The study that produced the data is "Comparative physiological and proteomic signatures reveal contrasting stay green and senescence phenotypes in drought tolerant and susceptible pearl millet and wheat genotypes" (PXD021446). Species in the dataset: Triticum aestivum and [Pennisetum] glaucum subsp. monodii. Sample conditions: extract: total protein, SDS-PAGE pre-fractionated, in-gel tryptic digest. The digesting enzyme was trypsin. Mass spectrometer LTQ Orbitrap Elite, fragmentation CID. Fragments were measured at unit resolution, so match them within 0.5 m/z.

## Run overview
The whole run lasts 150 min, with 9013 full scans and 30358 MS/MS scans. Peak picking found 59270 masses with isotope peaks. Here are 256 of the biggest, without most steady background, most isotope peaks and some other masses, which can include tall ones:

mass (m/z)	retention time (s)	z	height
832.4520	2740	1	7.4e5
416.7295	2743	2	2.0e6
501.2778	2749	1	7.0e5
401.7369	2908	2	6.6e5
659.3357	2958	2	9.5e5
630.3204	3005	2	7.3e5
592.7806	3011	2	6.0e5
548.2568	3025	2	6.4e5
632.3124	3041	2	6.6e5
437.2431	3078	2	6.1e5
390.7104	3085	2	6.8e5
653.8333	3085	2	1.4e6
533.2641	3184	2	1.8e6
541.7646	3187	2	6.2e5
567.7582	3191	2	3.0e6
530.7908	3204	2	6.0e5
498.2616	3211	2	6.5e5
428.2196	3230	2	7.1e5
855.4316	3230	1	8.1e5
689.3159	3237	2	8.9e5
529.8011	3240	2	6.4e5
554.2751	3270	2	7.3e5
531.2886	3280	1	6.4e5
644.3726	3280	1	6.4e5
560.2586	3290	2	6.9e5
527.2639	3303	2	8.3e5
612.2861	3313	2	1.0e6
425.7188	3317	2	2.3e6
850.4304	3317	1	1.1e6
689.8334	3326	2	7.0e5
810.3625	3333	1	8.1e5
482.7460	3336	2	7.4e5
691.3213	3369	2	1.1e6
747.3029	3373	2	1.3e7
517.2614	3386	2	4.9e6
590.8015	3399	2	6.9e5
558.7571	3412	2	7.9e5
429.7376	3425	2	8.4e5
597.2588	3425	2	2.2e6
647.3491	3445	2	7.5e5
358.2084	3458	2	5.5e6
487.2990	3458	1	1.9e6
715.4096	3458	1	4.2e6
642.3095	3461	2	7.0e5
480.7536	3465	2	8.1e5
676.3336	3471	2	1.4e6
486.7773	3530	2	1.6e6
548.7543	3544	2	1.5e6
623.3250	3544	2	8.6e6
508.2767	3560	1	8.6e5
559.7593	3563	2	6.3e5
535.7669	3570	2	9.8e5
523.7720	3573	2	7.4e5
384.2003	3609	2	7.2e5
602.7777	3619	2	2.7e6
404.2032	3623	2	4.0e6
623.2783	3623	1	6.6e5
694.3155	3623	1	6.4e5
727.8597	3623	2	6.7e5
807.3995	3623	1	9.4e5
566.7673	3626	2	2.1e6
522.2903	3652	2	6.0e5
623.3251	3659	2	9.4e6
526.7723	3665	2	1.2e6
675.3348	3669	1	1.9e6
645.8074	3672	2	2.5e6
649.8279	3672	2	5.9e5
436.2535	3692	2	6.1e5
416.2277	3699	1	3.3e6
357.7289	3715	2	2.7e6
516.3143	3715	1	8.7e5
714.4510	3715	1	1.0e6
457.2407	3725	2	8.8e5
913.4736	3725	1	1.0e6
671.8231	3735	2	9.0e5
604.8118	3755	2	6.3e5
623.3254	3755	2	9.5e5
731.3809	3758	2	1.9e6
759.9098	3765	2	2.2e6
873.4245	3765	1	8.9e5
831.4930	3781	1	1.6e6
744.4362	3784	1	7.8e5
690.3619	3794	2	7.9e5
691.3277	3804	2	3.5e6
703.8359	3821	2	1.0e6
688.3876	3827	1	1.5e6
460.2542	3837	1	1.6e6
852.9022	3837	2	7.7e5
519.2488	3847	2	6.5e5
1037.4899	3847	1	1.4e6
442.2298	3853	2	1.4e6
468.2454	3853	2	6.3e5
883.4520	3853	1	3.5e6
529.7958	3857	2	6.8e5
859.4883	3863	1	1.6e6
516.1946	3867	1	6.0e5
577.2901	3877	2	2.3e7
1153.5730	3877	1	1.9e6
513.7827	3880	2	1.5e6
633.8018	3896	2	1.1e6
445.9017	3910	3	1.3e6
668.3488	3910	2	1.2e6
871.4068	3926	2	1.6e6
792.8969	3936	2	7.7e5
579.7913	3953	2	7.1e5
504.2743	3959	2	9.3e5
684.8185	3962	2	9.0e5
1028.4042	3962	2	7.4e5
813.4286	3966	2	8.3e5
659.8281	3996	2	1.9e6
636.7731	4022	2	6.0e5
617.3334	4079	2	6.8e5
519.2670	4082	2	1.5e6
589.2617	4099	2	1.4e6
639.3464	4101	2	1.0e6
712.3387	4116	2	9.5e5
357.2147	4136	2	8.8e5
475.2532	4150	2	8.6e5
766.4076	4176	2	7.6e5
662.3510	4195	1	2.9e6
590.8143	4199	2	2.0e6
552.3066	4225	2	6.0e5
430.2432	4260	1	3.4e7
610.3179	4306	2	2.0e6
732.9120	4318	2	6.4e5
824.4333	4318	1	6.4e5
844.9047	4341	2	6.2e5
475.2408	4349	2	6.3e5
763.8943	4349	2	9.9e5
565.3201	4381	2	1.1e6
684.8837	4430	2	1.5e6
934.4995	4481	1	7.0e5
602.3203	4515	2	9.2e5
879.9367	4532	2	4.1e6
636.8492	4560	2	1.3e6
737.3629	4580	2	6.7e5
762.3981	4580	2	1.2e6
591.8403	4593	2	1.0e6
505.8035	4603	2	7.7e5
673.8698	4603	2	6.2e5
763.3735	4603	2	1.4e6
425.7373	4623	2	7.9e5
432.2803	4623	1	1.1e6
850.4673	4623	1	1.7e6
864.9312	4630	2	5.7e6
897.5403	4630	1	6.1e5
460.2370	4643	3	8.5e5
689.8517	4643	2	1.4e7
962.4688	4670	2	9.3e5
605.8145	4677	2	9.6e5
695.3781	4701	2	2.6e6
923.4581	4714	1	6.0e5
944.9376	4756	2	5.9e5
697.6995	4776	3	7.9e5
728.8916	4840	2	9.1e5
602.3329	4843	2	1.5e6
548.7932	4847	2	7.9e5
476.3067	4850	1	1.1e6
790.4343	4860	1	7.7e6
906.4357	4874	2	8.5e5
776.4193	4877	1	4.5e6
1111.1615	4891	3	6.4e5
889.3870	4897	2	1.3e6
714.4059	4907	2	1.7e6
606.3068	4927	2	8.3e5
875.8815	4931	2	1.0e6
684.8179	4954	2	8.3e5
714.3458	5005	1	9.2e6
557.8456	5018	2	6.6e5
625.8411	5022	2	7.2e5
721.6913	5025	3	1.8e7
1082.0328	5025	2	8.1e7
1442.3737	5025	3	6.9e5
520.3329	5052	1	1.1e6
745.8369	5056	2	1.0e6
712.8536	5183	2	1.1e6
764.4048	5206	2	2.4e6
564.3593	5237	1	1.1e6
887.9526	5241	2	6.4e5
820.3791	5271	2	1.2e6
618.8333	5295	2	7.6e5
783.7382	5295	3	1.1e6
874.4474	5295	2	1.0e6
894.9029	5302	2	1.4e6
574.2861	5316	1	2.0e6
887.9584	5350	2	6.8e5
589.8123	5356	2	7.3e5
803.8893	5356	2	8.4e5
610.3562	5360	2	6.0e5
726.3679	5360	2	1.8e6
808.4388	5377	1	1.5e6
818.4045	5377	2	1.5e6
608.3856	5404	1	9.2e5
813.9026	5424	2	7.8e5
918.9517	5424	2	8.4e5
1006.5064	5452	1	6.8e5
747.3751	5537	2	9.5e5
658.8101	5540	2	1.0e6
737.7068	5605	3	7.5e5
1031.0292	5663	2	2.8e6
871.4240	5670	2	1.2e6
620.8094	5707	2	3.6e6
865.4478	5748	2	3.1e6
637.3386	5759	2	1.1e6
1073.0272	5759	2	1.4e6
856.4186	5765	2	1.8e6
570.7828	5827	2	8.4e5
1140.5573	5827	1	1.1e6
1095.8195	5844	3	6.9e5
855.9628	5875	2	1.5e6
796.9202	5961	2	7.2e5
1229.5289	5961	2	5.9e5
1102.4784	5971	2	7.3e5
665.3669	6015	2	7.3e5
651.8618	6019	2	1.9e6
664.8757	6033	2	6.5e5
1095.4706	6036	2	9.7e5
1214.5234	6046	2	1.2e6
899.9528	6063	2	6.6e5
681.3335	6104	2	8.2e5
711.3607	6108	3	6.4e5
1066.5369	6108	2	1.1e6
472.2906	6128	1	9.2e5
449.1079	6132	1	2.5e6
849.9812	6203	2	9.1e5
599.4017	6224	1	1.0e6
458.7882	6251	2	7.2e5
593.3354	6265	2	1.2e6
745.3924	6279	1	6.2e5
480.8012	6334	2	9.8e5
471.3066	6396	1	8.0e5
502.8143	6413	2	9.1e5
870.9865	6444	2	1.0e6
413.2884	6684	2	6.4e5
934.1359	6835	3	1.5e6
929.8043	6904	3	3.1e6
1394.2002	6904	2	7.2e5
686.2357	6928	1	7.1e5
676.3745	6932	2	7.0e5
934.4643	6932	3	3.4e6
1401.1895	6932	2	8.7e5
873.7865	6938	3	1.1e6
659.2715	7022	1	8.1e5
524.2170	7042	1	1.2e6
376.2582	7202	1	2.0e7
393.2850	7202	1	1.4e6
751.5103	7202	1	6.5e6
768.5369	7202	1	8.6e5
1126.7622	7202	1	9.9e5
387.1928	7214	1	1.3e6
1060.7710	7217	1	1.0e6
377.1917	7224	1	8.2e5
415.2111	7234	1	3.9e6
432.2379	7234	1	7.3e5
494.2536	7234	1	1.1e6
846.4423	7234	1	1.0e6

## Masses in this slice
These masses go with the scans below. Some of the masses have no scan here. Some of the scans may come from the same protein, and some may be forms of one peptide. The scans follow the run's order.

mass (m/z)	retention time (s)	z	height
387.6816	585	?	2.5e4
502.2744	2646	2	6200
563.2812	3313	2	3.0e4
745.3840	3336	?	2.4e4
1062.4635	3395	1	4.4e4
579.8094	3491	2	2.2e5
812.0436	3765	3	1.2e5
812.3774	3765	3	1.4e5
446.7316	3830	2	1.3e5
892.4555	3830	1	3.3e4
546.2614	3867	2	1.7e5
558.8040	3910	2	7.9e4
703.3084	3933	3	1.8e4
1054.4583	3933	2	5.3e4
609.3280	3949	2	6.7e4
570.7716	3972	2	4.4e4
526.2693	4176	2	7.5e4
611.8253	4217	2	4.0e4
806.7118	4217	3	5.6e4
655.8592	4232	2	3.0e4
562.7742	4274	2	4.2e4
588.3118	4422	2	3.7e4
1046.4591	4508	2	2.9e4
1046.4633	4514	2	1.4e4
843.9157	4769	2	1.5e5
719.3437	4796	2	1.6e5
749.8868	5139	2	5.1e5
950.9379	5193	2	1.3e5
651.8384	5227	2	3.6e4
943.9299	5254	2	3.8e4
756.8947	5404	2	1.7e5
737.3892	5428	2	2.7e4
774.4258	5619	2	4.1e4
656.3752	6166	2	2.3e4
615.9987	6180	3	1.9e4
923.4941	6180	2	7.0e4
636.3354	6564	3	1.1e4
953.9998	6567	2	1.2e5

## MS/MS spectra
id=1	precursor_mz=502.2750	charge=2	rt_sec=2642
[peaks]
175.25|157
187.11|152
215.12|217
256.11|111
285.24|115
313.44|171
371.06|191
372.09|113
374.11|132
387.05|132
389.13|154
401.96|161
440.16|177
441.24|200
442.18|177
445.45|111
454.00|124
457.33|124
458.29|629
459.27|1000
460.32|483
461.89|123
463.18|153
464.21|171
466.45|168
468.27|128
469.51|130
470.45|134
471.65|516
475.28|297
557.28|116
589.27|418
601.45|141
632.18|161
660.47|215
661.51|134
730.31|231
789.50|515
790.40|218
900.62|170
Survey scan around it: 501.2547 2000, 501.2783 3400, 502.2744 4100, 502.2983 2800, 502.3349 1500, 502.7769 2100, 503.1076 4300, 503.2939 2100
ID: LTEAAEK[Carbamyl]AK - more likely than not; alternatively LTEAAEKAK[Carbamyl] - less likely
Too few site-determining ions to place the modification firmly.
Matched peaks, taking the likeliest candidate: 187.11 a2, 215.12 b2, 389.13 y3, 468.27 b5-H2O, 589.27 y5, 660.47 y6, 789.50 y7, 790.40 y7 iso1

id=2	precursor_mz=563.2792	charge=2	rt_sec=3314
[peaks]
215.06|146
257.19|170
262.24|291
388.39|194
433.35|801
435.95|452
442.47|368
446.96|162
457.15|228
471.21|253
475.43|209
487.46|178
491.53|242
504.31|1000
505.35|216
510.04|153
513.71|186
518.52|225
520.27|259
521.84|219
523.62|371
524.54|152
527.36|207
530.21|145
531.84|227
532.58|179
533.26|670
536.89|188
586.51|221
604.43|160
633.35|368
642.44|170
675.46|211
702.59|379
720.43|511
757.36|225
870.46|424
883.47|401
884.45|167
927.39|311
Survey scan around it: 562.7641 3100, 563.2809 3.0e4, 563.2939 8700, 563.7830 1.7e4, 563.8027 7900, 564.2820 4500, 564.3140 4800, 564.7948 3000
ID: ELYSEAK[Carbamyl]SR - highly likely
Matched peaks: 262.24 y2, 433.35 y3, 442.47 y7++, 504.31 y4, 505.35 y4 iso1, 633.35 y5, 720.43 y6, 883.47 y7, 884.45 y7 iso1

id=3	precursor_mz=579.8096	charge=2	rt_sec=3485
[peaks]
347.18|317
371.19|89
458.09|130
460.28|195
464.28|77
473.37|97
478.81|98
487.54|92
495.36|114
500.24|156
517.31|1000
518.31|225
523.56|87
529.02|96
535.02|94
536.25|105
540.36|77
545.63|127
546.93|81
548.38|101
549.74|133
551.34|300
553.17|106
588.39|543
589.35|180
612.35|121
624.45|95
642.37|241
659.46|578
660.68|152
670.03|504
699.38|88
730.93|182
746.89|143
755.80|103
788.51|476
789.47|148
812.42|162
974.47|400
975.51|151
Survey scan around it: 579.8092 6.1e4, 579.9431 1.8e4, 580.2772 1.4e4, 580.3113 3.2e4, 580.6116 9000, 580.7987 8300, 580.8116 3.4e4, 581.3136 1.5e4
ID: LAGEEAAGITAR - almost certain
Matched peaks: 347.18 y3, 371.19 b4, 460.28 y4, 500.24 b5, 517.31 y5, 518.31 y5 iso1, 523.56 y11++, 553.17 b6-H2O, 588.39 y6, 589.35 y6 iso1, 642.37 b7 or y7-NH3, 659.46 y7, 699.38 b8, 788.51 y8, 789.47 y8 iso1, 812.42 b9, 974.47 y10, 975.51 y10 iso1

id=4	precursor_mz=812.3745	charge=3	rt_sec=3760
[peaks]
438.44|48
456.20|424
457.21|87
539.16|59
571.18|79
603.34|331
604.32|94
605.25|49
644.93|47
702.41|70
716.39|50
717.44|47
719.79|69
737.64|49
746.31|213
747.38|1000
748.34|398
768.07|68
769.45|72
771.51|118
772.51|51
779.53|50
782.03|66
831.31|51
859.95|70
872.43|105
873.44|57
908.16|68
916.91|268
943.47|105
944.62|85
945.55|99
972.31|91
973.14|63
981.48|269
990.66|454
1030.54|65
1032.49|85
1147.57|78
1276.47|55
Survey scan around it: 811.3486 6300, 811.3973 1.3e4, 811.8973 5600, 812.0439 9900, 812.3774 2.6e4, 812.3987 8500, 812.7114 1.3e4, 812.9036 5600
ID: LGREDSLTASQEDSDNIM[Oxidation]PSPR as its M+1 isotope - about even; alternatively LGREDSLTASQ[Deamidated]EDSDNIM[Oxidation]PSPR - less likely
The 1 Da shift has two readings: isotope or deamidation.
Matched peaks, taking the likeliest candidate: 456.20 y4 or b4, 603.34 y5, 604.32 y5 iso1, 716.39 y6, 746.31 y13++, 771.51 b7, 772.51 b7 iso1, 782.03 y14++, 859.95 b16++, 872.43 b8, 873.44 b8 iso1, 916.91 b17++, 943.47 b9, 945.55 y8, 1030.54 b10, 1032.49 y9, 1147.57 y10, 1276.47 y11

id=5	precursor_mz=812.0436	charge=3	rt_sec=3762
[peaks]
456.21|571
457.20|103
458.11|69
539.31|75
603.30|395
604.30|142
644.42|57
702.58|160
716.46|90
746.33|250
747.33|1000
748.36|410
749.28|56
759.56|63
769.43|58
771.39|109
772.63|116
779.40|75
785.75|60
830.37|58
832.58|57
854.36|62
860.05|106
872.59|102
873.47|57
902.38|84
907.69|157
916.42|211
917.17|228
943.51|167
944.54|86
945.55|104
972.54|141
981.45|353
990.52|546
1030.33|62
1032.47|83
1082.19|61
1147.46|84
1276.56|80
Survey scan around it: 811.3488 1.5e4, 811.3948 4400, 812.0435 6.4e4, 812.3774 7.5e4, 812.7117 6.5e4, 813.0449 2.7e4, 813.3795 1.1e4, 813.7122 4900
ID: LGREDSLTASQEDSDNIM[Oxidation]PSPR - almost certain
Matched peaks: 456.21 y4 or b4, 603.30 y5, 604.30 y5 iso1, 644.42 b12++, 716.46 y6, 746.33 y13++, 771.39 b7, 830.37 y7, 832.58 y15++, 854.36 b8-H2O, 860.05 b16++, 872.59 b8, 873.47 b8 iso1, 907.69 b17-H2O++, 916.42 b17++, 943.51 b9, 944.54 b9 iso1, 945.55 y8, 1032.47 y9, 1082.19 b20++, 1147.46 y10, 1276.56 y11

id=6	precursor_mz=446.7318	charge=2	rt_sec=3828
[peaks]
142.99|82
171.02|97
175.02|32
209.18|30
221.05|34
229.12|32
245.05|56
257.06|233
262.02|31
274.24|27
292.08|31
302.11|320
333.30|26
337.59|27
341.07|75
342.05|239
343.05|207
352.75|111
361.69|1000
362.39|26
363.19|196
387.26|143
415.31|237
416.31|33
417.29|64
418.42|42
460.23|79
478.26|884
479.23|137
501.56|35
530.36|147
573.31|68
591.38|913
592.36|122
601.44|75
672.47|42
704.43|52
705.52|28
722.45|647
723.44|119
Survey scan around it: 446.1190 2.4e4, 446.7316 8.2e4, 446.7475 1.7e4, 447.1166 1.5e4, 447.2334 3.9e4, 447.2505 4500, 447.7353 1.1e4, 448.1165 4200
ID: GLMLDTSR - almost certain
Matched peaks: 142.99 a2, 171.02 b2, 175.02 y1, 262.02 y2, 274.24 a3, 302.11 b3, 352.75 y6-H2O++, 361.69 y6++, 363.19 y3, 387.26 a4, 415.31 b4, 416.31 b4 iso1, 460.23 y4-H2O, 478.26 y4, 479.23 y4 iso1, 530.36 b5, 573.31 y5-H2O, 591.38 y5, 592.36 y5 iso1, 704.43 y6-H2O, 705.52 y6-H2O iso1, 722.45 y6, 723.44 y6 iso1

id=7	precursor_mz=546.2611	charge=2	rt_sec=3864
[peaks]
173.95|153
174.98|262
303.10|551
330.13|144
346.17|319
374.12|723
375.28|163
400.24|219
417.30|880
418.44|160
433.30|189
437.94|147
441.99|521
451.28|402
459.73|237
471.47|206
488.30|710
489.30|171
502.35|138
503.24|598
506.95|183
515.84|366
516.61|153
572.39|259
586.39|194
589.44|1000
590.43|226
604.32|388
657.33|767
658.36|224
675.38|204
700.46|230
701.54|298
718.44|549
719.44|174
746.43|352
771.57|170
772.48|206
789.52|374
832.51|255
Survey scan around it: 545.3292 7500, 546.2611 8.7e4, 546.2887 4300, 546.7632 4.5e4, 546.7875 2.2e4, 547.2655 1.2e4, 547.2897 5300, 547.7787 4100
ID: [Acetyl]-MAEEQSAKR - almost certain
Matched peaks: 173.95 b1, 174.98 y1, 303.10 y2, 346.17 a3, 374.12 b3 or y3, 503.24 b4, 572.39 y5-NH3, 589.44 y5, 590.43 y5 iso1, 700.46 y6-H2O or b6-H2O, 718.44 y6, 719.44 y6 iso1, 772.48 b7-NH3, 789.52 b7

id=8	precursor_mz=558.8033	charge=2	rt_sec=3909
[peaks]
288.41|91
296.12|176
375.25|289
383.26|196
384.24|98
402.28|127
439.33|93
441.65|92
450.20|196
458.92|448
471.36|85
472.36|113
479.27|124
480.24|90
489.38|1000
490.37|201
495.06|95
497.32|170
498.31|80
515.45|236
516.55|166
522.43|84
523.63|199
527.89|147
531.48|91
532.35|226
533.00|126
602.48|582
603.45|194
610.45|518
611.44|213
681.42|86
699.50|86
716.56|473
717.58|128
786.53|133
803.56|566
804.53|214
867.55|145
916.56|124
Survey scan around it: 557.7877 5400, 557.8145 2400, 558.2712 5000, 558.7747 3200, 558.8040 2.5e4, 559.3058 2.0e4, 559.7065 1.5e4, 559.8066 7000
ID: EALSNINSLR - almost certain
Matched peaks: 288.41 y2, 375.25 y3, 383.26 b4-H2O, 402.28 y7++, 458.92 y8++, 471.36 y4-H2O, 472.36 y4-NH3, 489.38 y4, 490.37 y4 iso1, 497.32 b5-H2O, 515.45 b5, 602.48 y5, 603.45 y5 iso1, 610.45 b6-H2O, 699.50 y6-NH3, 716.56 y6, 717.58 y6 iso1, 786.53 y7-NH3, 803.56 y7, 804.53 y7 iso1, 916.56 y8

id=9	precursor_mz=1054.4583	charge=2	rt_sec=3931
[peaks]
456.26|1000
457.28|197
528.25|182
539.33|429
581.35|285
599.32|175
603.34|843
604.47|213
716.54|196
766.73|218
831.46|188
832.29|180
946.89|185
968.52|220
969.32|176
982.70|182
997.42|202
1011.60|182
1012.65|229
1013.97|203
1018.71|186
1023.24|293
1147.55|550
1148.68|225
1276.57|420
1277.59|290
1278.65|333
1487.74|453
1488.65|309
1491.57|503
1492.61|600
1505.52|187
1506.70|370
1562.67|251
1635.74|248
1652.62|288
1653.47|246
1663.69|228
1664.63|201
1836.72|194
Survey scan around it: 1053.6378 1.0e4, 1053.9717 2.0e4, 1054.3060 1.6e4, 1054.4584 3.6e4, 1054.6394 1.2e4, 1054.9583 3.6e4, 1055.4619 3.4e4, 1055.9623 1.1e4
Relative to scan 5, this peptide measures about 326.21 Da lighter. Shared peaks include that scan's y5, y6, y10 and y11.
ID: EDSLTASQEDSDNIM[Oxidation]PSPR - almost certain
Matched peaks: 456.26 y4, 457.28 y4 iso1, 528.25 b5-H2O, 599.32 b6-H2O, 603.34 y5, 604.47 y5 iso1, 716.54 y6, 1147.55 y10, 1148.68 y10 iso1, 1276.57 y11, 1277.59 y11 iso1, 1278.65 b12, 1491.57 y13, 1505.52 b14, 1562.67 y14, 1652.62 b15, 1653.47 b15 iso1, 1663.69 y15, 1664.63 y15 iso1, 1836.72 b17

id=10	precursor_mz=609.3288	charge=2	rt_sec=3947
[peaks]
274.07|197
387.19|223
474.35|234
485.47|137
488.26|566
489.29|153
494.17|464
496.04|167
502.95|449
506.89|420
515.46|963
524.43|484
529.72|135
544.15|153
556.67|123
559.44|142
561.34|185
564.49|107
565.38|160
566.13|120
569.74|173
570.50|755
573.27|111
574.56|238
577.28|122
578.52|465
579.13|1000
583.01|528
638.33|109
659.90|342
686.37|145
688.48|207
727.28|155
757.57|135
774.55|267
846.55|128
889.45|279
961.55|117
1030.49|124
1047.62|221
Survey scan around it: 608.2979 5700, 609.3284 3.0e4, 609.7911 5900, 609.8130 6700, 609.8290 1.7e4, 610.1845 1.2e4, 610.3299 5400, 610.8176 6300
ID: GLGTDDK[Carbamyl]TLVR - highly likely
Matched peaks: 274.07 y2, 387.19 y3, 488.26 y4, 489.29 y4 iso1, 496.04 y8++, 524.43 y9++, 774.55 y6, 889.45 y7, 1030.49 y9-NH3, 1047.62 y9

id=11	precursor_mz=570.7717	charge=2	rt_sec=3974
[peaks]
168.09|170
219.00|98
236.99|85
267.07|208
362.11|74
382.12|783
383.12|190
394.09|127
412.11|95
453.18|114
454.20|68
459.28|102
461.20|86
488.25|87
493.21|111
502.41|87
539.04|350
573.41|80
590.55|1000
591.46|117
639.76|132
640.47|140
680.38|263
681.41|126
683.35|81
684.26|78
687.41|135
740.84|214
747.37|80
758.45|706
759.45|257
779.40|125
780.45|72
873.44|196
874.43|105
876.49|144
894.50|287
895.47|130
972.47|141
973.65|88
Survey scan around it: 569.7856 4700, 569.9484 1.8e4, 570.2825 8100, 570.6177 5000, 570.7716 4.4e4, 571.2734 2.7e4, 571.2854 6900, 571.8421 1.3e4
ID: M[Oxidation]VDVDYNLR - highly likely
Matched peaks: 219.00 a2, 362.11 b3, 461.20 b4, 680.38 y5, 681.41 y5 iso1, 779.40 y6, 780.45 y6 iso1, 876.49 y7-H2O, 894.50 y7, 895.47 y7 iso1

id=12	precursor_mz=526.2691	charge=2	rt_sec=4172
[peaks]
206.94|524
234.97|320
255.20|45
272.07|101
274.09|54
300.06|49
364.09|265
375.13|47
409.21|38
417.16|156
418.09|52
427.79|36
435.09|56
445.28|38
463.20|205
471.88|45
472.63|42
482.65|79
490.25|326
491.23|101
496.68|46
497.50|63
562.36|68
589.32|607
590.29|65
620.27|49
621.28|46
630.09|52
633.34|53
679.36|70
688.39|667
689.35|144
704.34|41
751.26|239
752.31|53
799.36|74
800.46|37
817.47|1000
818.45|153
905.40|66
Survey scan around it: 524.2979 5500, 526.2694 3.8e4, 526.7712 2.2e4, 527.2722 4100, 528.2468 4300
ID: SFEVVDEVK - almost certain
Matched peaks: 206.94 a2, 234.97 b2, 364.09 b3, 375.13 y3, 409.21 y7++, 445.28 b4-H2O, 463.20 b4, 490.25 y4, 491.23 y4 iso1, 562.36 b5, 589.32 y5, 590.29 y5 iso1, 688.39 y6, 689.35 y6 iso1, 799.36 y7-H2O, 817.47 y7, 818.45 y7 iso1, 905.40 b8

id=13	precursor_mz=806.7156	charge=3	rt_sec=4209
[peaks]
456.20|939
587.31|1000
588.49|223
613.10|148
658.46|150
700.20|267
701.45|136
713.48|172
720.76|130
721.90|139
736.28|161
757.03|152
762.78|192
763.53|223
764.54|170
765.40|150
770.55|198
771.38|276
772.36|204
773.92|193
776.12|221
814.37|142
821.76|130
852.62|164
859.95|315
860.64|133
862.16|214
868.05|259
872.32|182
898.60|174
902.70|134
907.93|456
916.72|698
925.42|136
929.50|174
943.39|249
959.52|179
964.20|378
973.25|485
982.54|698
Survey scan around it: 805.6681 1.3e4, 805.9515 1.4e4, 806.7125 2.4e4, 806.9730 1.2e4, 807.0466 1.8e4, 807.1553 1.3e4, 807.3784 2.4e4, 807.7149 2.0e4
Relative to scan 5, this peptide measures about 15.98 Da lighter. Shared peaks include scan 5's b7, b8, b9, b16++ and b17++. Moved by the same mass: that scan's y5 to 587.31, y6 to 700.20, y7 to 814.37, y8 to 929.50.
ID: LGREDSLTASQEDSDNIMPSPR - highly likely
Matched peaks: 456.20 y4 or b4, 587.31 y5, 588.49 y5 iso1, 658.46 b6, 700.20 y6, 771.38 b7, 773.92 y14++, 814.37 y7, 859.95 b16++, 872.32 b8, 916.72 b17++, 925.42 b9-H2O, 929.50 y8, 943.39 b9

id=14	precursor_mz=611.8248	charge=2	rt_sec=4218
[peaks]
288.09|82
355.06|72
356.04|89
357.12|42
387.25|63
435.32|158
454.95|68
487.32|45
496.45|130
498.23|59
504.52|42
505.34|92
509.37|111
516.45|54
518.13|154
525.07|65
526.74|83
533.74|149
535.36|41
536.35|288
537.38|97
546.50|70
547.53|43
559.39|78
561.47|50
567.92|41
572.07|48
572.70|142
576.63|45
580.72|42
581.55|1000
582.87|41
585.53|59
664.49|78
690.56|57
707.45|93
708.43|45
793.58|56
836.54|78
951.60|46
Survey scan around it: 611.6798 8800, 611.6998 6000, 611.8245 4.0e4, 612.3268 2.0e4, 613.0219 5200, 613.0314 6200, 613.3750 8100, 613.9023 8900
ID: LGTDEK[Carbamyl]TFIR - highly likely; alternatively [Carbamyl]-LGTDEKTFIR - less likely
Too few site-determining ions to place the modification firmly.
Matched peaks, taking the likeliest candidate: 288.09 y2, 387.25 b4, 435.32 y3, 498.23 b5-H2O, 526.74 y8++, 536.35 y4, 537.38 y4 iso1, 707.45 y5, 708.43 y5 iso1, 836.54 y6, 951.60 y7

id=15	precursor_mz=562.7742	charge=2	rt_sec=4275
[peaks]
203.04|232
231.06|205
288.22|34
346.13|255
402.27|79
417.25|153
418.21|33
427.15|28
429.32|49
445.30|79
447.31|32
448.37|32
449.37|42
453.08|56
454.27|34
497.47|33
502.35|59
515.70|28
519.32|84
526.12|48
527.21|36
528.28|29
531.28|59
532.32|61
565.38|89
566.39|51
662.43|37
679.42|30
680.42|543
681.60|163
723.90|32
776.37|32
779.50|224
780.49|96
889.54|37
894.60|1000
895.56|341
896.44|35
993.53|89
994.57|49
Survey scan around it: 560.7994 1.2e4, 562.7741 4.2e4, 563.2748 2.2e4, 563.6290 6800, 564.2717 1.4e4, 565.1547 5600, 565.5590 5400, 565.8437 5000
Compared with scan 11, this peptide measures about 16.00 Da lighter. Recurring here: that scan's y5, y6 and y7. Moved by the same mass: that scan's b3 to 346.13, b4 to 445.30.
ID: MVDVDYNLR - almost certain
Matched peaks: 203.04 a2, 231.06 b2, 288.22 y2, 346.13 b3, 402.27 y3, 417.25 a4, 445.30 b4, 497.47 y8++, 532.32 a5, 565.38 y4, 662.43 y5-H2O, 680.42 y5, 681.60 y5 iso1, 779.50 y6, 780.49 y6 iso1, 894.60 y7, 895.56 y7 iso1, 993.53 y8, 994.57 y8 iso1

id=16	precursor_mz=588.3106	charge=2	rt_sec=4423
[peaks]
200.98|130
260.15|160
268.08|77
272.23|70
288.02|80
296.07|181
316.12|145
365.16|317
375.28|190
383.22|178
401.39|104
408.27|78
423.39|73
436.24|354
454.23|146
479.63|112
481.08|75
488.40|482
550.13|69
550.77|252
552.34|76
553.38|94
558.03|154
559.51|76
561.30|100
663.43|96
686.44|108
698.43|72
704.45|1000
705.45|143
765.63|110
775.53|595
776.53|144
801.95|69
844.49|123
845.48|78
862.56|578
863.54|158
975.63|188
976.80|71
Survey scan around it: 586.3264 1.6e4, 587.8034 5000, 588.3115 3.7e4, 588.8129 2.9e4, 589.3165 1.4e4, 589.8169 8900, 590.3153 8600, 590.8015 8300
ID: EALSAESLDLK - almost certain
Matched peaks: 260.15 y2, 375.28 y3, 383.22 b4-H2O, 401.39 b4, 454.23 b5-H2O, 488.40 y4, 686.44 y6-H2O, 704.45 y6, 705.45 y6 iso1, 775.53 y7, 776.53 y7 iso1, 844.49 y8-H2O, 862.56 y8, 863.54 y8 iso1, 975.63 y9, 976.80 y9 iso1

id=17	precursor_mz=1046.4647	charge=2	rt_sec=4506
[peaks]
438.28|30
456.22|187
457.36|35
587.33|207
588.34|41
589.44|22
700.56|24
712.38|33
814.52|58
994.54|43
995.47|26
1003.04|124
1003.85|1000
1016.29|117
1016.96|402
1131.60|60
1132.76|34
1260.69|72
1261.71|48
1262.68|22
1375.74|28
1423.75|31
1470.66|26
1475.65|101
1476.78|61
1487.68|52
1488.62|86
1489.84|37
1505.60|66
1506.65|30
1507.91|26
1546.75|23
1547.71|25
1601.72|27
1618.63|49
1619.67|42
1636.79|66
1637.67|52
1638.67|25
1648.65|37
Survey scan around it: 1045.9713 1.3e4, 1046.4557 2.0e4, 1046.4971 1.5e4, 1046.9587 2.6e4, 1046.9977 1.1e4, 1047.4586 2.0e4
Relative to scan 9, the neutral mass is about 15.99 Da lighter. Shared peaks include that scan's b14 and y4. Moved by the same mass: scan 9's b15 to 1636.79, y5 to 587.33, y6 to 700.56, y10 to 1131.60, y13 to 1475.65.
ID: EDSLTASQEDSDNIMPSPR - almost certain
Matched peaks: 438.28 y4-H2O, 456.22 y4, 457.36 y4 iso1, 587.33 y5, 588.34 y5 iso1, 700.56 y6, 1016.96 y9, 1131.60 y10, 1132.76 y10 iso1, 1375.74 b13-NH3, 1475.65 y13, 1476.78 y13 iso1, 1487.68 b14-H2O, 1488.62 b14-NH3, 1505.60 b14, 1506.65 b14 iso1, 1546.75 y14, 1547.71 y14 iso1, 1618.63 b15-H2O, 1636.79 b15, 1637.67 b15 iso1

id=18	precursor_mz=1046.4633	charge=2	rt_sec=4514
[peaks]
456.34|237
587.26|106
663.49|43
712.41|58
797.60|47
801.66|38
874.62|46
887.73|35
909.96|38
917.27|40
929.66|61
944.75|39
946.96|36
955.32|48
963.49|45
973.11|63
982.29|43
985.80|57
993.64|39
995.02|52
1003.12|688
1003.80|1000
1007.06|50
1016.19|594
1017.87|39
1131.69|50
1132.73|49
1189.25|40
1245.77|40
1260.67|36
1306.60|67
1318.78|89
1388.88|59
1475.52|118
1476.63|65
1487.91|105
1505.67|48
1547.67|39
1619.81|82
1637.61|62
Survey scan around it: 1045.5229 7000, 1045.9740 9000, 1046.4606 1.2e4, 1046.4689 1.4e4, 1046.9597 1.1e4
Same precursor as scan 17 and at about the same time. Recurring here: scan 17's b14, y4, y5, y10 and y13.
ID: EDSLTASQEDSDNIMPSPR - almost certain
Matched peaks: 456.34 y4, 587.26 y5, 797.60 y7-NH3, 929.66 y8, 982.29 y18++, 1016.19 y9, 1131.69 y10, 1475.52 y13, 1476.63 y13 iso1, 1487.91 b14-H2O, 1505.67 b14, 1619.81 b15-NH3

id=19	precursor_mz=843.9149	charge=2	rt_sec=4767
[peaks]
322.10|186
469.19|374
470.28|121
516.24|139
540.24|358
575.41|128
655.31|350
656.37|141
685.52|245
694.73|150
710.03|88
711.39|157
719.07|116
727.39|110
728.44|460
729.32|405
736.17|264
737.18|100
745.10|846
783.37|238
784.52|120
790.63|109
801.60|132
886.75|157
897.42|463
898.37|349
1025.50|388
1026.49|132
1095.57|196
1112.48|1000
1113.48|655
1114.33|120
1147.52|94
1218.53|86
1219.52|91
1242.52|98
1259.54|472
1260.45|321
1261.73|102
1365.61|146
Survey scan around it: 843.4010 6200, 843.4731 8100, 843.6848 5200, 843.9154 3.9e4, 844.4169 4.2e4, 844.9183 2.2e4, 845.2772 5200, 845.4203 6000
ID: VVTQFSQNQDAFFR - almost certain
Matched peaks: 322.10 y2, 469.19 y3, 470.28 y3 iso1, 540.24 y4, 575.41 b5, 655.31 y5, 656.37 y5 iso1, 685.52 y11-H2O++, 745.10 y12++, 783.37 y6, 784.52 y6 iso1, 897.42 y7, 1025.50 y8, 1026.49 y8 iso1, 1112.48 y9, 1113.48 y9 iso1, 1147.52 b10, 1218.53 b11, 1242.52 y10-NH3, 1259.54 y10, 1260.45 y10 iso1, 1365.61 b12

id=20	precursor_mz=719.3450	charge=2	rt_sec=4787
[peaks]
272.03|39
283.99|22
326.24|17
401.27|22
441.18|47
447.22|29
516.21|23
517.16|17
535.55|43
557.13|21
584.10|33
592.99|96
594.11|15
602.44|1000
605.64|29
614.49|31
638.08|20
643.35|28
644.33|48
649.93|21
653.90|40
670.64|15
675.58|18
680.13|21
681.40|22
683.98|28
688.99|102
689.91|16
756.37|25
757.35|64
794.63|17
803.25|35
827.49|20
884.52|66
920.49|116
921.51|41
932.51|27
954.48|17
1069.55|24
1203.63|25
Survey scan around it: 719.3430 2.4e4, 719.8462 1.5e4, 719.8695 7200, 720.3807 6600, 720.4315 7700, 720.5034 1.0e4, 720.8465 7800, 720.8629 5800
ID: YAPWYIQDEPR - almost certain
Matched peaks: 272.03 y2, 401.27 y3, 516.21 y4, 602.44 y9++, 638.08 y10++, 644.33 y5, 681.40 b5, 757.35 y6, 920.49 y7, 921.51 y7 iso1, 1203.63 y9

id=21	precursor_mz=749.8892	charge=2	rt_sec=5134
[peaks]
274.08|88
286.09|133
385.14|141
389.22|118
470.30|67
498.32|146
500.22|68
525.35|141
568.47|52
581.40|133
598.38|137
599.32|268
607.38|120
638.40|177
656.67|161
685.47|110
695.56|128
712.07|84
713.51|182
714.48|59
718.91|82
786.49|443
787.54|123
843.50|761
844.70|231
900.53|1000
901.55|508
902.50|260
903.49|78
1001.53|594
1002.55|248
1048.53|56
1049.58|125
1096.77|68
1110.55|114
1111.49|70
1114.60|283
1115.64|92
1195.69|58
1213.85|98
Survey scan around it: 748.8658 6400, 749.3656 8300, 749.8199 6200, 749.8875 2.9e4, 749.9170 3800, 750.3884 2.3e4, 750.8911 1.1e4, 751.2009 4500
ID: DAVVLTGGPNWDVR - almost certain
Matched peaks: 274.08 y2, 286.09 b3, 385.14 b4, 389.22 y3, 470.30 a5, 498.32 b5, 581.40 b6-H2O, 598.38 y11-H2O++, 599.32 b6, 607.38 y11++, 638.40 b7-H2O, 685.47 a8, 695.56 b8-H2O, 713.51 b8, 714.48 b8 iso1, 786.49 y6, 787.54 y6 iso1, 843.50 y7, 900.53 y8, 901.55 y8 iso1, 1001.53 y9, 1002.55 y9 iso1, 1096.77 y10-H2O, 1110.55 b11, 1111.49 b11 iso1, 1114.60 y10, 1115.64 y10 iso1, 1195.69 y11-H2O, 1213.85 y11

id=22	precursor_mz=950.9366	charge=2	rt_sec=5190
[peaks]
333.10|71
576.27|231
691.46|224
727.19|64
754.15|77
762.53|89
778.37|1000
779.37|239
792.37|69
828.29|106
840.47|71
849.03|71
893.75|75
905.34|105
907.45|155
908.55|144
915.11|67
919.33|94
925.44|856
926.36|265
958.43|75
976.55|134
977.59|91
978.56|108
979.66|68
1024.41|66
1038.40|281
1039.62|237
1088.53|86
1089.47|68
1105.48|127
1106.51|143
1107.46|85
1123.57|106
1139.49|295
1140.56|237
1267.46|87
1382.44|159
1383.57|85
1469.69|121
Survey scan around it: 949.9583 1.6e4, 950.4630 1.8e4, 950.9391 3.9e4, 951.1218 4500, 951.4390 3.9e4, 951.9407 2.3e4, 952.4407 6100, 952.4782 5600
ID: GFLNSDQTLFSDNEGTR - almost certain
Matched peaks: 333.10 y3, 576.27 y5, 691.46 y6, 762.53 b7, 778.37 y7, 779.37 y7 iso1, 792.37 y14++, 849.03 y15++, 907.45 y8-H2O, 925.44 y8, 926.36 y8 iso1, 958.43 b9-H2O, 976.55 b9, 977.59 b9 iso1, 1038.40 y9, 1105.48 b10-H2O, 1106.51 b10-NH3, 1107.46 b10-NH3 iso1, 1123.57 b10, 1139.49 y10, 1140.56 y10 iso1, 1267.46 y11, 1382.44 y12, 1383.57 y12 iso1, 1469.69 y13

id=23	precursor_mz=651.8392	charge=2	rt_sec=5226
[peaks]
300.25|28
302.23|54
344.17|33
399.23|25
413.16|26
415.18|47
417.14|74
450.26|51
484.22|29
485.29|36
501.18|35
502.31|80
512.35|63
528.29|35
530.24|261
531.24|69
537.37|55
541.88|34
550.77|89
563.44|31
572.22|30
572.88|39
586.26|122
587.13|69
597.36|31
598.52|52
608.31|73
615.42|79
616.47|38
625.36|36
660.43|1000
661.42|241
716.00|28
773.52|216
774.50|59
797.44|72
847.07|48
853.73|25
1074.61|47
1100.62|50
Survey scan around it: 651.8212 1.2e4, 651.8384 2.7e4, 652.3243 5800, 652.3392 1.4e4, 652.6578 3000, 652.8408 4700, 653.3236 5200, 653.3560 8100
ID: IDDWLPITSSR - highly likely; alternatively LDDWLPITSSR - less likely
The sequence fits with Ile and with Leu.
Matched peaks, taking the likeliest candidate: 344.17 b3, 450.26 y4, 502.31 a4, 512.35 b4-H2O, 530.24 b4, 531.24 b4 iso1, 563.44 y5, 586.26 y10-H2O++, 625.36 b5-H2O, 660.43 y6, 661.42 y6 iso1, 773.52 y7, 774.50 y7 iso1, 1074.61 y9, 1100.62 a10

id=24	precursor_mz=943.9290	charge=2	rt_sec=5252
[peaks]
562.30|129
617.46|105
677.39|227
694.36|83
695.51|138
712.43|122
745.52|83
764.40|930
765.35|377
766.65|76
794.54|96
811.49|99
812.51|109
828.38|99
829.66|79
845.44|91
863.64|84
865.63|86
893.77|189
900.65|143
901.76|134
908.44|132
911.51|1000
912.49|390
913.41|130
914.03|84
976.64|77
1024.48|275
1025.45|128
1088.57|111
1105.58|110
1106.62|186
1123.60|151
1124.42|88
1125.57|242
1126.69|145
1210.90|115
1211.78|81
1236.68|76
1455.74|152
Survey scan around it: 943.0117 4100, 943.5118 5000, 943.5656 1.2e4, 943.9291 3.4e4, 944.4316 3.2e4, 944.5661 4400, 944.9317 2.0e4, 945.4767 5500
ID: GFLNSDQTLFSDNDGTR - highly likely
Matched peaks: 562.30 y5, 617.46 b6-NH3, 677.39 y6, 745.52 b7-NH3, 764.40 y7, 765.35 y7 iso1, 845.44 b8-H2O, 911.51 y8, 912.49 y8 iso1, 976.64 b9, 1024.48 y9, 1025.45 y9 iso1, 1105.58 b10-H2O, 1106.62 b10-NH3, 1123.60 b10, 1124.42 b10 iso1, 1125.57 y10, 1126.69 y10 iso1, 1236.68 y11-NH3, 1455.74 y13

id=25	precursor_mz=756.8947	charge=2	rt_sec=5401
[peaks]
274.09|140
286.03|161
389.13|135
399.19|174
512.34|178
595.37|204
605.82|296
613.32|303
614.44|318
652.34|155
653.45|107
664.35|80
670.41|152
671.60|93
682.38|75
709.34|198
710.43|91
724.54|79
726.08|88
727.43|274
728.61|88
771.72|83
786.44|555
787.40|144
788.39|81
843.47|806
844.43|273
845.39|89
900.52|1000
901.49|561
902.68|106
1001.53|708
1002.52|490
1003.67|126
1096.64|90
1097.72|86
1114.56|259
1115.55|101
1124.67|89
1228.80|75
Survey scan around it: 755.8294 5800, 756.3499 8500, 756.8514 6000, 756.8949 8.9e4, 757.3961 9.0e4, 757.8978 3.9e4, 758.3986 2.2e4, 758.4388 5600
ID: DAVLLTGGPNWDVR - almost certain
Matched peaks: 274.09 y2, 286.03 b3, 389.13 y3, 399.19 b4, 512.34 b5, 595.37 b6-H2O, 613.32 b6, 614.44 y11++, 652.34 b7-H2O, 664.35 y12++, 670.41 b7, 709.34 b8-H2O, 710.43 b8-H2O iso1, 727.43 b8, 728.61 b8 iso1, 786.44 y6, 787.40 y6 iso1, 843.47 y7, 844.43 y7 iso1, 900.52 y8, 901.49 y8 iso1, 1001.53 y9, 1002.52 y9 iso1, 1096.64 a11 or y10-H2O, 1114.56 y10, 1115.55 y10 iso1, 1124.67 b11

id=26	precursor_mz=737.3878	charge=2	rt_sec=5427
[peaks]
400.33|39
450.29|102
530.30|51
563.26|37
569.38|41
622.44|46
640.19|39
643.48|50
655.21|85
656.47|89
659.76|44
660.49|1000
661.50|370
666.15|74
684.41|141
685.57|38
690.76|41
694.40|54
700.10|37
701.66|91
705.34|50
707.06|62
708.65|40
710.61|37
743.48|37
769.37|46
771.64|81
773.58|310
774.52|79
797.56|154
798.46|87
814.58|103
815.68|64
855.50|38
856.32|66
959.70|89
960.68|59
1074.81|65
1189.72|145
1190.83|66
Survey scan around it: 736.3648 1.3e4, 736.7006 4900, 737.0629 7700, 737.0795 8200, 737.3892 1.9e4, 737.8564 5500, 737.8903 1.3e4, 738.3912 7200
Against scan 23, this peptide measures about 171.10 Da heavier. The peaks in common include scan 23's y4, y6, y7 and y9.
ID: K[Carbamyl]IDDWLPITSSR - more likely than not; alternatively [Carbamyl]-KIDDWLPITSSR - less likely
Too few site-determining ions to place the modification firmly.
Matched peaks, taking the likeliest candidate: 400.33 b3, 450.29 y4, 643.48 y6-NH3, 660.49 y6, 661.50 y6 iso1, 684.41 b5-NH3, 685.57 b5-NH3 iso1, 773.58 y7, 774.52 y7 iso1, 797.56 b6-NH3, 798.46 b6-NH3 iso1, 814.58 b6, 815.68 b6 iso1, 959.70 y8, 960.68 y8 iso1, 1074.81 y9, 1189.72 y10, 1190.83 y10 iso1

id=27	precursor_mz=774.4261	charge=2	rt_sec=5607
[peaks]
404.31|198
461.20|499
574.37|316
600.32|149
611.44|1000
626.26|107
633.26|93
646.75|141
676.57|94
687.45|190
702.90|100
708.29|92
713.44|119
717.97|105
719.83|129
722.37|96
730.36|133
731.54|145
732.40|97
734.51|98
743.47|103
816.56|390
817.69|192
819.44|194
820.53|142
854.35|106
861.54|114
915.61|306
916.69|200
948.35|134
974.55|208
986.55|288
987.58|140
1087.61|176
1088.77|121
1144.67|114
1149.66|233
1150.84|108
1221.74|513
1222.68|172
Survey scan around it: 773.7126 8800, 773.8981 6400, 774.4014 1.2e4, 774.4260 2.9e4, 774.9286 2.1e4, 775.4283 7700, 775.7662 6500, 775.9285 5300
ID: IGDIYAVELIGGATR - almost certain
Matched peaks: 404.31 y4, 461.20 y5, 574.37 y6, 633.26 b6, 687.45 y7, 717.97 y14++, 816.56 y8, 817.69 y8 iso1, 861.54 b8, 915.61 y9, 916.69 y9 iso1, 974.55 b9, 986.55 y10, 987.58 y10 iso1, 1087.61 b10, 1088.77 b10 iso1, 1144.67 b11, 1149.66 y11, 1150.84 y11 iso1

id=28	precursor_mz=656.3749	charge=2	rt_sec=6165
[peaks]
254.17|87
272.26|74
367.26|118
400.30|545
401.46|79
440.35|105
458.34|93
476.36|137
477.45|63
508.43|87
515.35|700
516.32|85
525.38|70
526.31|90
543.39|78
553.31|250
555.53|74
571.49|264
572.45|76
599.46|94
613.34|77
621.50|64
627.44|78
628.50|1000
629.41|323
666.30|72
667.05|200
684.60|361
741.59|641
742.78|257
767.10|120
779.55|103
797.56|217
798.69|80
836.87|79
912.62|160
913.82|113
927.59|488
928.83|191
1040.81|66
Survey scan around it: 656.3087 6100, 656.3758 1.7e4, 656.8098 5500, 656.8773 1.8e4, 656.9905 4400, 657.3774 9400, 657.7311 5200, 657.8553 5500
ID: ALSLWILDPAGR - almost certain
Matched peaks: 254.17 b3-H2O, 272.26 b3, 367.26 b4-H2O, 400.30 y4, 401.46 y4 iso1, 515.35 y5, 516.32 y5 iso1, 543.39 a5, 553.31 b5-H2O, 555.53 y10-H2O++, 571.49 b5, 572.45 b5 iso1, 628.50 y6, 629.41 y6 iso1, 684.60 b6, 741.59 y7, 742.78 y7 iso1, 779.55 b7-H2O, 797.56 b7, 798.69 b7 iso1, 912.62 b8, 913.82 b8 iso1, 927.59 y8, 1040.81 y9

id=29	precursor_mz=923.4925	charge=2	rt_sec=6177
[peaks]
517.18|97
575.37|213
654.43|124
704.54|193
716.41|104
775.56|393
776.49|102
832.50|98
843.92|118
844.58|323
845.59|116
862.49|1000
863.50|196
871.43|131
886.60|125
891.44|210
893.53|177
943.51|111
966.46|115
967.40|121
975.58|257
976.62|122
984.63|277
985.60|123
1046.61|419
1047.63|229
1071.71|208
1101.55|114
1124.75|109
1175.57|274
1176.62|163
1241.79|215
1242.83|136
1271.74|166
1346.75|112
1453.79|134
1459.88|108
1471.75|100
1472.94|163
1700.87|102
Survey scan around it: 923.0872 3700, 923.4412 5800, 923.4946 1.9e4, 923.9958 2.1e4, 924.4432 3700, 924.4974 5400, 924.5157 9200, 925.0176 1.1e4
Against scan 16, this peptide measures about 670.36 Da heavier. Recurring here: that scan's y6, y7, y8 and y9. Shifted by that mass: that scan's b4 to 1071.71 (b10 here).
ID: DATVLK[Carbamyl]EALSAESLDLK - highly likely
Matched peaks: 575.37 y5, 654.43 b6-NH3, 704.54 y6, 775.56 y7, 776.49 y7 iso1, 862.49 y8, 863.50 y8 iso1, 871.43 b8, 966.46 b9-H2O, 967.40 b9-NH3, 975.58 y9, 976.62 y9 iso1, 984.63 b9, 985.60 b9 iso1, 1046.61 y10, 1047.63 y10 iso1, 1071.71 b10, 1124.75 b11-H2O, 1175.57 y11, 1176.62 y11 iso1, 1271.74 b12, 1346.75 y12, 1453.79 b14-H2O, 1459.88 y13, 1471.75 b14

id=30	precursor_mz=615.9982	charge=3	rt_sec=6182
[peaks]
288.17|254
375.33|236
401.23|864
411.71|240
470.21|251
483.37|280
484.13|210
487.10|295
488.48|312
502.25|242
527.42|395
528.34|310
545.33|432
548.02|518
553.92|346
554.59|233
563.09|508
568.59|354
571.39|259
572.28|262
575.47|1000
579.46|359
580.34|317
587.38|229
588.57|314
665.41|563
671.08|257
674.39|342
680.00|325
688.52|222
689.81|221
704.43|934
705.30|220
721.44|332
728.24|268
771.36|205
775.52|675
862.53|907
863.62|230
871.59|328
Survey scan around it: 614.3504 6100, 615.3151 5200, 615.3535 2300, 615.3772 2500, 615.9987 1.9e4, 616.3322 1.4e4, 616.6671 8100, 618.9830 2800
Same neutral mass as scan 29, in a different charge state and at about the same time. The peaks in common include scan 29's b8, y5, y6, y7 and y8.
ID: DATVLK[Carbamyl]EALSAESLDLK - more likely than not
Matched peaks: 288.17 b3, 375.33 y3, 488.48 y4 or y9++, 575.47 y5, 588.57 y11++, 671.08 b13-H2O++, 680.00 b13++, 704.43 y6, 705.30 y6 iso1, 775.52 y7, 862.53 y8, 863.62 y8 iso1, 871.59 b8

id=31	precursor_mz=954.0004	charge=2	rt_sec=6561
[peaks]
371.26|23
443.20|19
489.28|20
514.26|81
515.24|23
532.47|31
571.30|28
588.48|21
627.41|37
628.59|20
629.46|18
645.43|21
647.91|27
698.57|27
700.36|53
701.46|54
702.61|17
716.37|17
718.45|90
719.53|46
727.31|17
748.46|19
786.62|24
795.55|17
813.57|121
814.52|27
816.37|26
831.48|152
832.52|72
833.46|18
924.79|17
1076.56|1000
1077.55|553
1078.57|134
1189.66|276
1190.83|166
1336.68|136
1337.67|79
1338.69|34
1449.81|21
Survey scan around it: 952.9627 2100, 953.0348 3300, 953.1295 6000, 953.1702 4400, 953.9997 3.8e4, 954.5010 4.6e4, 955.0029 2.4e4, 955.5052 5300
ID: ALADSLFLPYDLVQDAR - almost certain
Matched peaks: 371.26 b4, 489.28 y4, 588.48 y5, 700.36 b7-H2O, 701.46 y6, 702.61 y6 iso1, 718.45 b7, 719.53 b7 iso1, 813.57 b8-H2O, 814.52 b8-H2O iso1, 816.37 y7, 831.48 b8, 832.52 b8 iso1, 1076.56 y9, 1077.55 y9 iso1, 1189.66 y10, 1190.83 y10 iso1, 1336.68 y11, 1337.67 y11 iso1, 1449.81 y12

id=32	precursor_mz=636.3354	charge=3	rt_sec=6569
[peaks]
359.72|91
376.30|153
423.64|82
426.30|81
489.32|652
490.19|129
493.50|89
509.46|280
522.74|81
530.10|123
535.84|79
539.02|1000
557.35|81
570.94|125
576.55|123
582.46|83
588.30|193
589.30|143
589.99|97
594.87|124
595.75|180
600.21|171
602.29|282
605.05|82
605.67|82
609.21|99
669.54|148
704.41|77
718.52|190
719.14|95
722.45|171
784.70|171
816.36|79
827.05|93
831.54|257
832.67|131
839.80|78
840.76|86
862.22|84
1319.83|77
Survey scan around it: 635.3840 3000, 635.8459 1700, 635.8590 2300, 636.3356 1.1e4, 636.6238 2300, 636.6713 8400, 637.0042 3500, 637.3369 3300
The same neutral mass as scan 31, in a different charge state and at about the same time. Recurring here: that scan's b7, y4, y5 and y7.
ID: ALADSLFLPYDLVQDAR - almost certain
Matched peaks: 489.32 y4, 490.19 y4 iso1, 539.02 y9++, 588.30 y5, 595.75 y10++, 718.52 b7, 816.36 y7, 831.54 b8 or b15++, 862.22 y15++, 1319.83 b12

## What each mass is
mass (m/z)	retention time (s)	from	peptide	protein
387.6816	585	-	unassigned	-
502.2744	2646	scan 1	LTEAAEK[Carbamyl]AK (site uncertain)	Uncharacterized protein (A0A3B6KEP5)
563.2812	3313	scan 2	ELYSEAK[Carbamyl]SR	Heat shock 70 kDa protein 17 (A0A9R1IJW7)
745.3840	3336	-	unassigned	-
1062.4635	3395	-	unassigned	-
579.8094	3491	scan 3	LAGEEAAGITAR	Heat shock 70 kDa protein 17 (A0A9R1IJW7)
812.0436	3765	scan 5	LGREDSLTASQEDSDNIM[Oxidation]PSPR	Peroxidase (A0A3B6MSV6)
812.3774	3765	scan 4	LGREDSLTASQEDSDNIM[Oxidation]PSPR as its M+1 isotope (uncertain)	Peroxidase (A0A3B6MSV6), if the peptide is right
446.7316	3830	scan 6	GLMLDTSR	Beta-hexosaminidase (A0A9R1D954)
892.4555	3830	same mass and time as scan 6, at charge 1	GLMLDTSR	Beta-hexosaminidase (A0A9R1D954)
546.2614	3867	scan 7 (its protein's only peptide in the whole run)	[Acetyl]-MAEEQSAKR	3'-5' exonuclease domain-containing protein (A0A9R1GLE9) (rests on one peptide)
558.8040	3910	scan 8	EALSNINSLR	Peroxidase (A0A3B6MSV6)
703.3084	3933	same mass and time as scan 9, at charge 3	EDSLTASQEDSDNIM[Oxidation]PSPR	Peroxidase (A0A3B6MSV6)
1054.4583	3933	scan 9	EDSLTASQEDSDNIM[Oxidation]PSPR	Peroxidase (A0A3B6MSV6)
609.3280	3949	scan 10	GLGTDDK[Carbamyl]TLVR	Annexin (A0A3B6KGP7)
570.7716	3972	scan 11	M[Oxidation]VDVDYNLR	Amino acid transporter transmembrane domain-containing protein (A0A9R1NCY4)
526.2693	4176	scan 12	SFEVVDEVK	Peroxidase (A0A3B6MSV6)
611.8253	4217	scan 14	LGTDEK[Carbamyl]TFIR (site uncertain)	Annexin (A0A3B6KGP7)
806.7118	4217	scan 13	LGREDSLTASQEDSDNIMPSPR	Peroxidase (A0A3B6MSV6)
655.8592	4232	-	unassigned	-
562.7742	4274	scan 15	MVDVDYNLR	Amino acid transporter transmembrane domain-containing protein (A0A9R1NCY4)
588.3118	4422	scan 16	EALSAESLDLK	Annexin (A0A3B6KGP7)
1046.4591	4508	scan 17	EDSLTASQEDSDNIMPSPR	Peroxidase (A0A3B6MSV6)
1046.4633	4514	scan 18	EDSLTASQEDSDNIMPSPR	Peroxidase (A0A3B6MSV6)
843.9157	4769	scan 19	VVTQFSQNQDAFFR	Peroxidase (A0A3B6MSV6)
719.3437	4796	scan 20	YAPWYIQDEPR	Beta-hexosaminidase (A0A9R1D954)
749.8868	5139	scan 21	DAVVLTGGPNWDVR	Peroxidase (A0A3B6MSV6)
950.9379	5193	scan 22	GFLNSDQTLFSDNEGTR	Peroxidase (A0A3B6MSV6)
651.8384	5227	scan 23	IDDWLPITSSR	Amino acid transporter transmembrane domain-containing protein (A0A9R1NCY4)
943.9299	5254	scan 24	GFLNSDQTLFSDNDGTR	a variant or close relative of Peroxidase (A0A3B6MSV6)
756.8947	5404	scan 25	DAVLLTGGPNWDVR	a variant or close relative of Peroxidase (A0A3B6MSV6)
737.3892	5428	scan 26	K[Carbamyl]IDDWLPITSSR (site uncertain)	Amino acid transporter transmembrane domain-containing protein (A0A9R1NCY4)
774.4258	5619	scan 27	IGDIYAVELIGGATR	Heat shock 70 kDa protein 17 (A0A9R1IJW7)
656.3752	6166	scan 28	ALSLWILDPAGR	Annexin (A0A3B6KGP7)
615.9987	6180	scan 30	DATVLK[Carbamyl]EALSAESLDLK (uncertain)	Annexin (A0A3B6KGP7), if the peptide is right
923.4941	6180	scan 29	DATVLK[Carbamyl]EALSAESLDLK	Annexin (A0A3B6KGP7)
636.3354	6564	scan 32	ALADSLFLPYDLVQDAR	Heat shock 70 kDa protein 17 (A0A9R1IJW7)
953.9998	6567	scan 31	ALADSLFLPYDLVQDAR	Heat shock 70 kDa protein 17 (A0A9R1IJW7)

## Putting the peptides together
- Scans 2, 3, 27, 31 and 32: 4 peptides of Heat shock 70 kDa protein 17 (CFC21_088926, A0A9R1IJW7, Triticum aestivum). These scans cover residues 72-83, 105-121, 363-377 and 636-644 of its 886 residues.
- Scans 5, 8, 9, 12, 13, 17, 18, 19, 21, 22, 24 and 25: 9 peptides of Peroxidase (LOC123121797, A0A3B6MSV6, Triticum aestivum) or of its close relatives. Scan 4 may belong here too.
- Scans 6 and 20: 2 peptides of Beta-hexosaminidase (CFC21_005207, A0A9R1D954, Triticum aestivum). These scans cover residues 179-189 and 194-201 of its 546 residues.
- Scans 10, 14, 16, 28 and 29: 5 peptides of Annexin (LOC123103674, A0A3B6KGP7, Triticum aestivum). These scans cover residues 145-173, 252-261 and 326-336 of its 384 residues. Scan 30 may belong here too.
- Scans 11, 15, 23 and 26: 3 peptides of Amino acid transporter transmembrane domain-containing protein (CFC21_109552, A0A9R1NCY4, Triticum aestivum). These scans cover residues 23-34 and 210-218 of its 447 residues.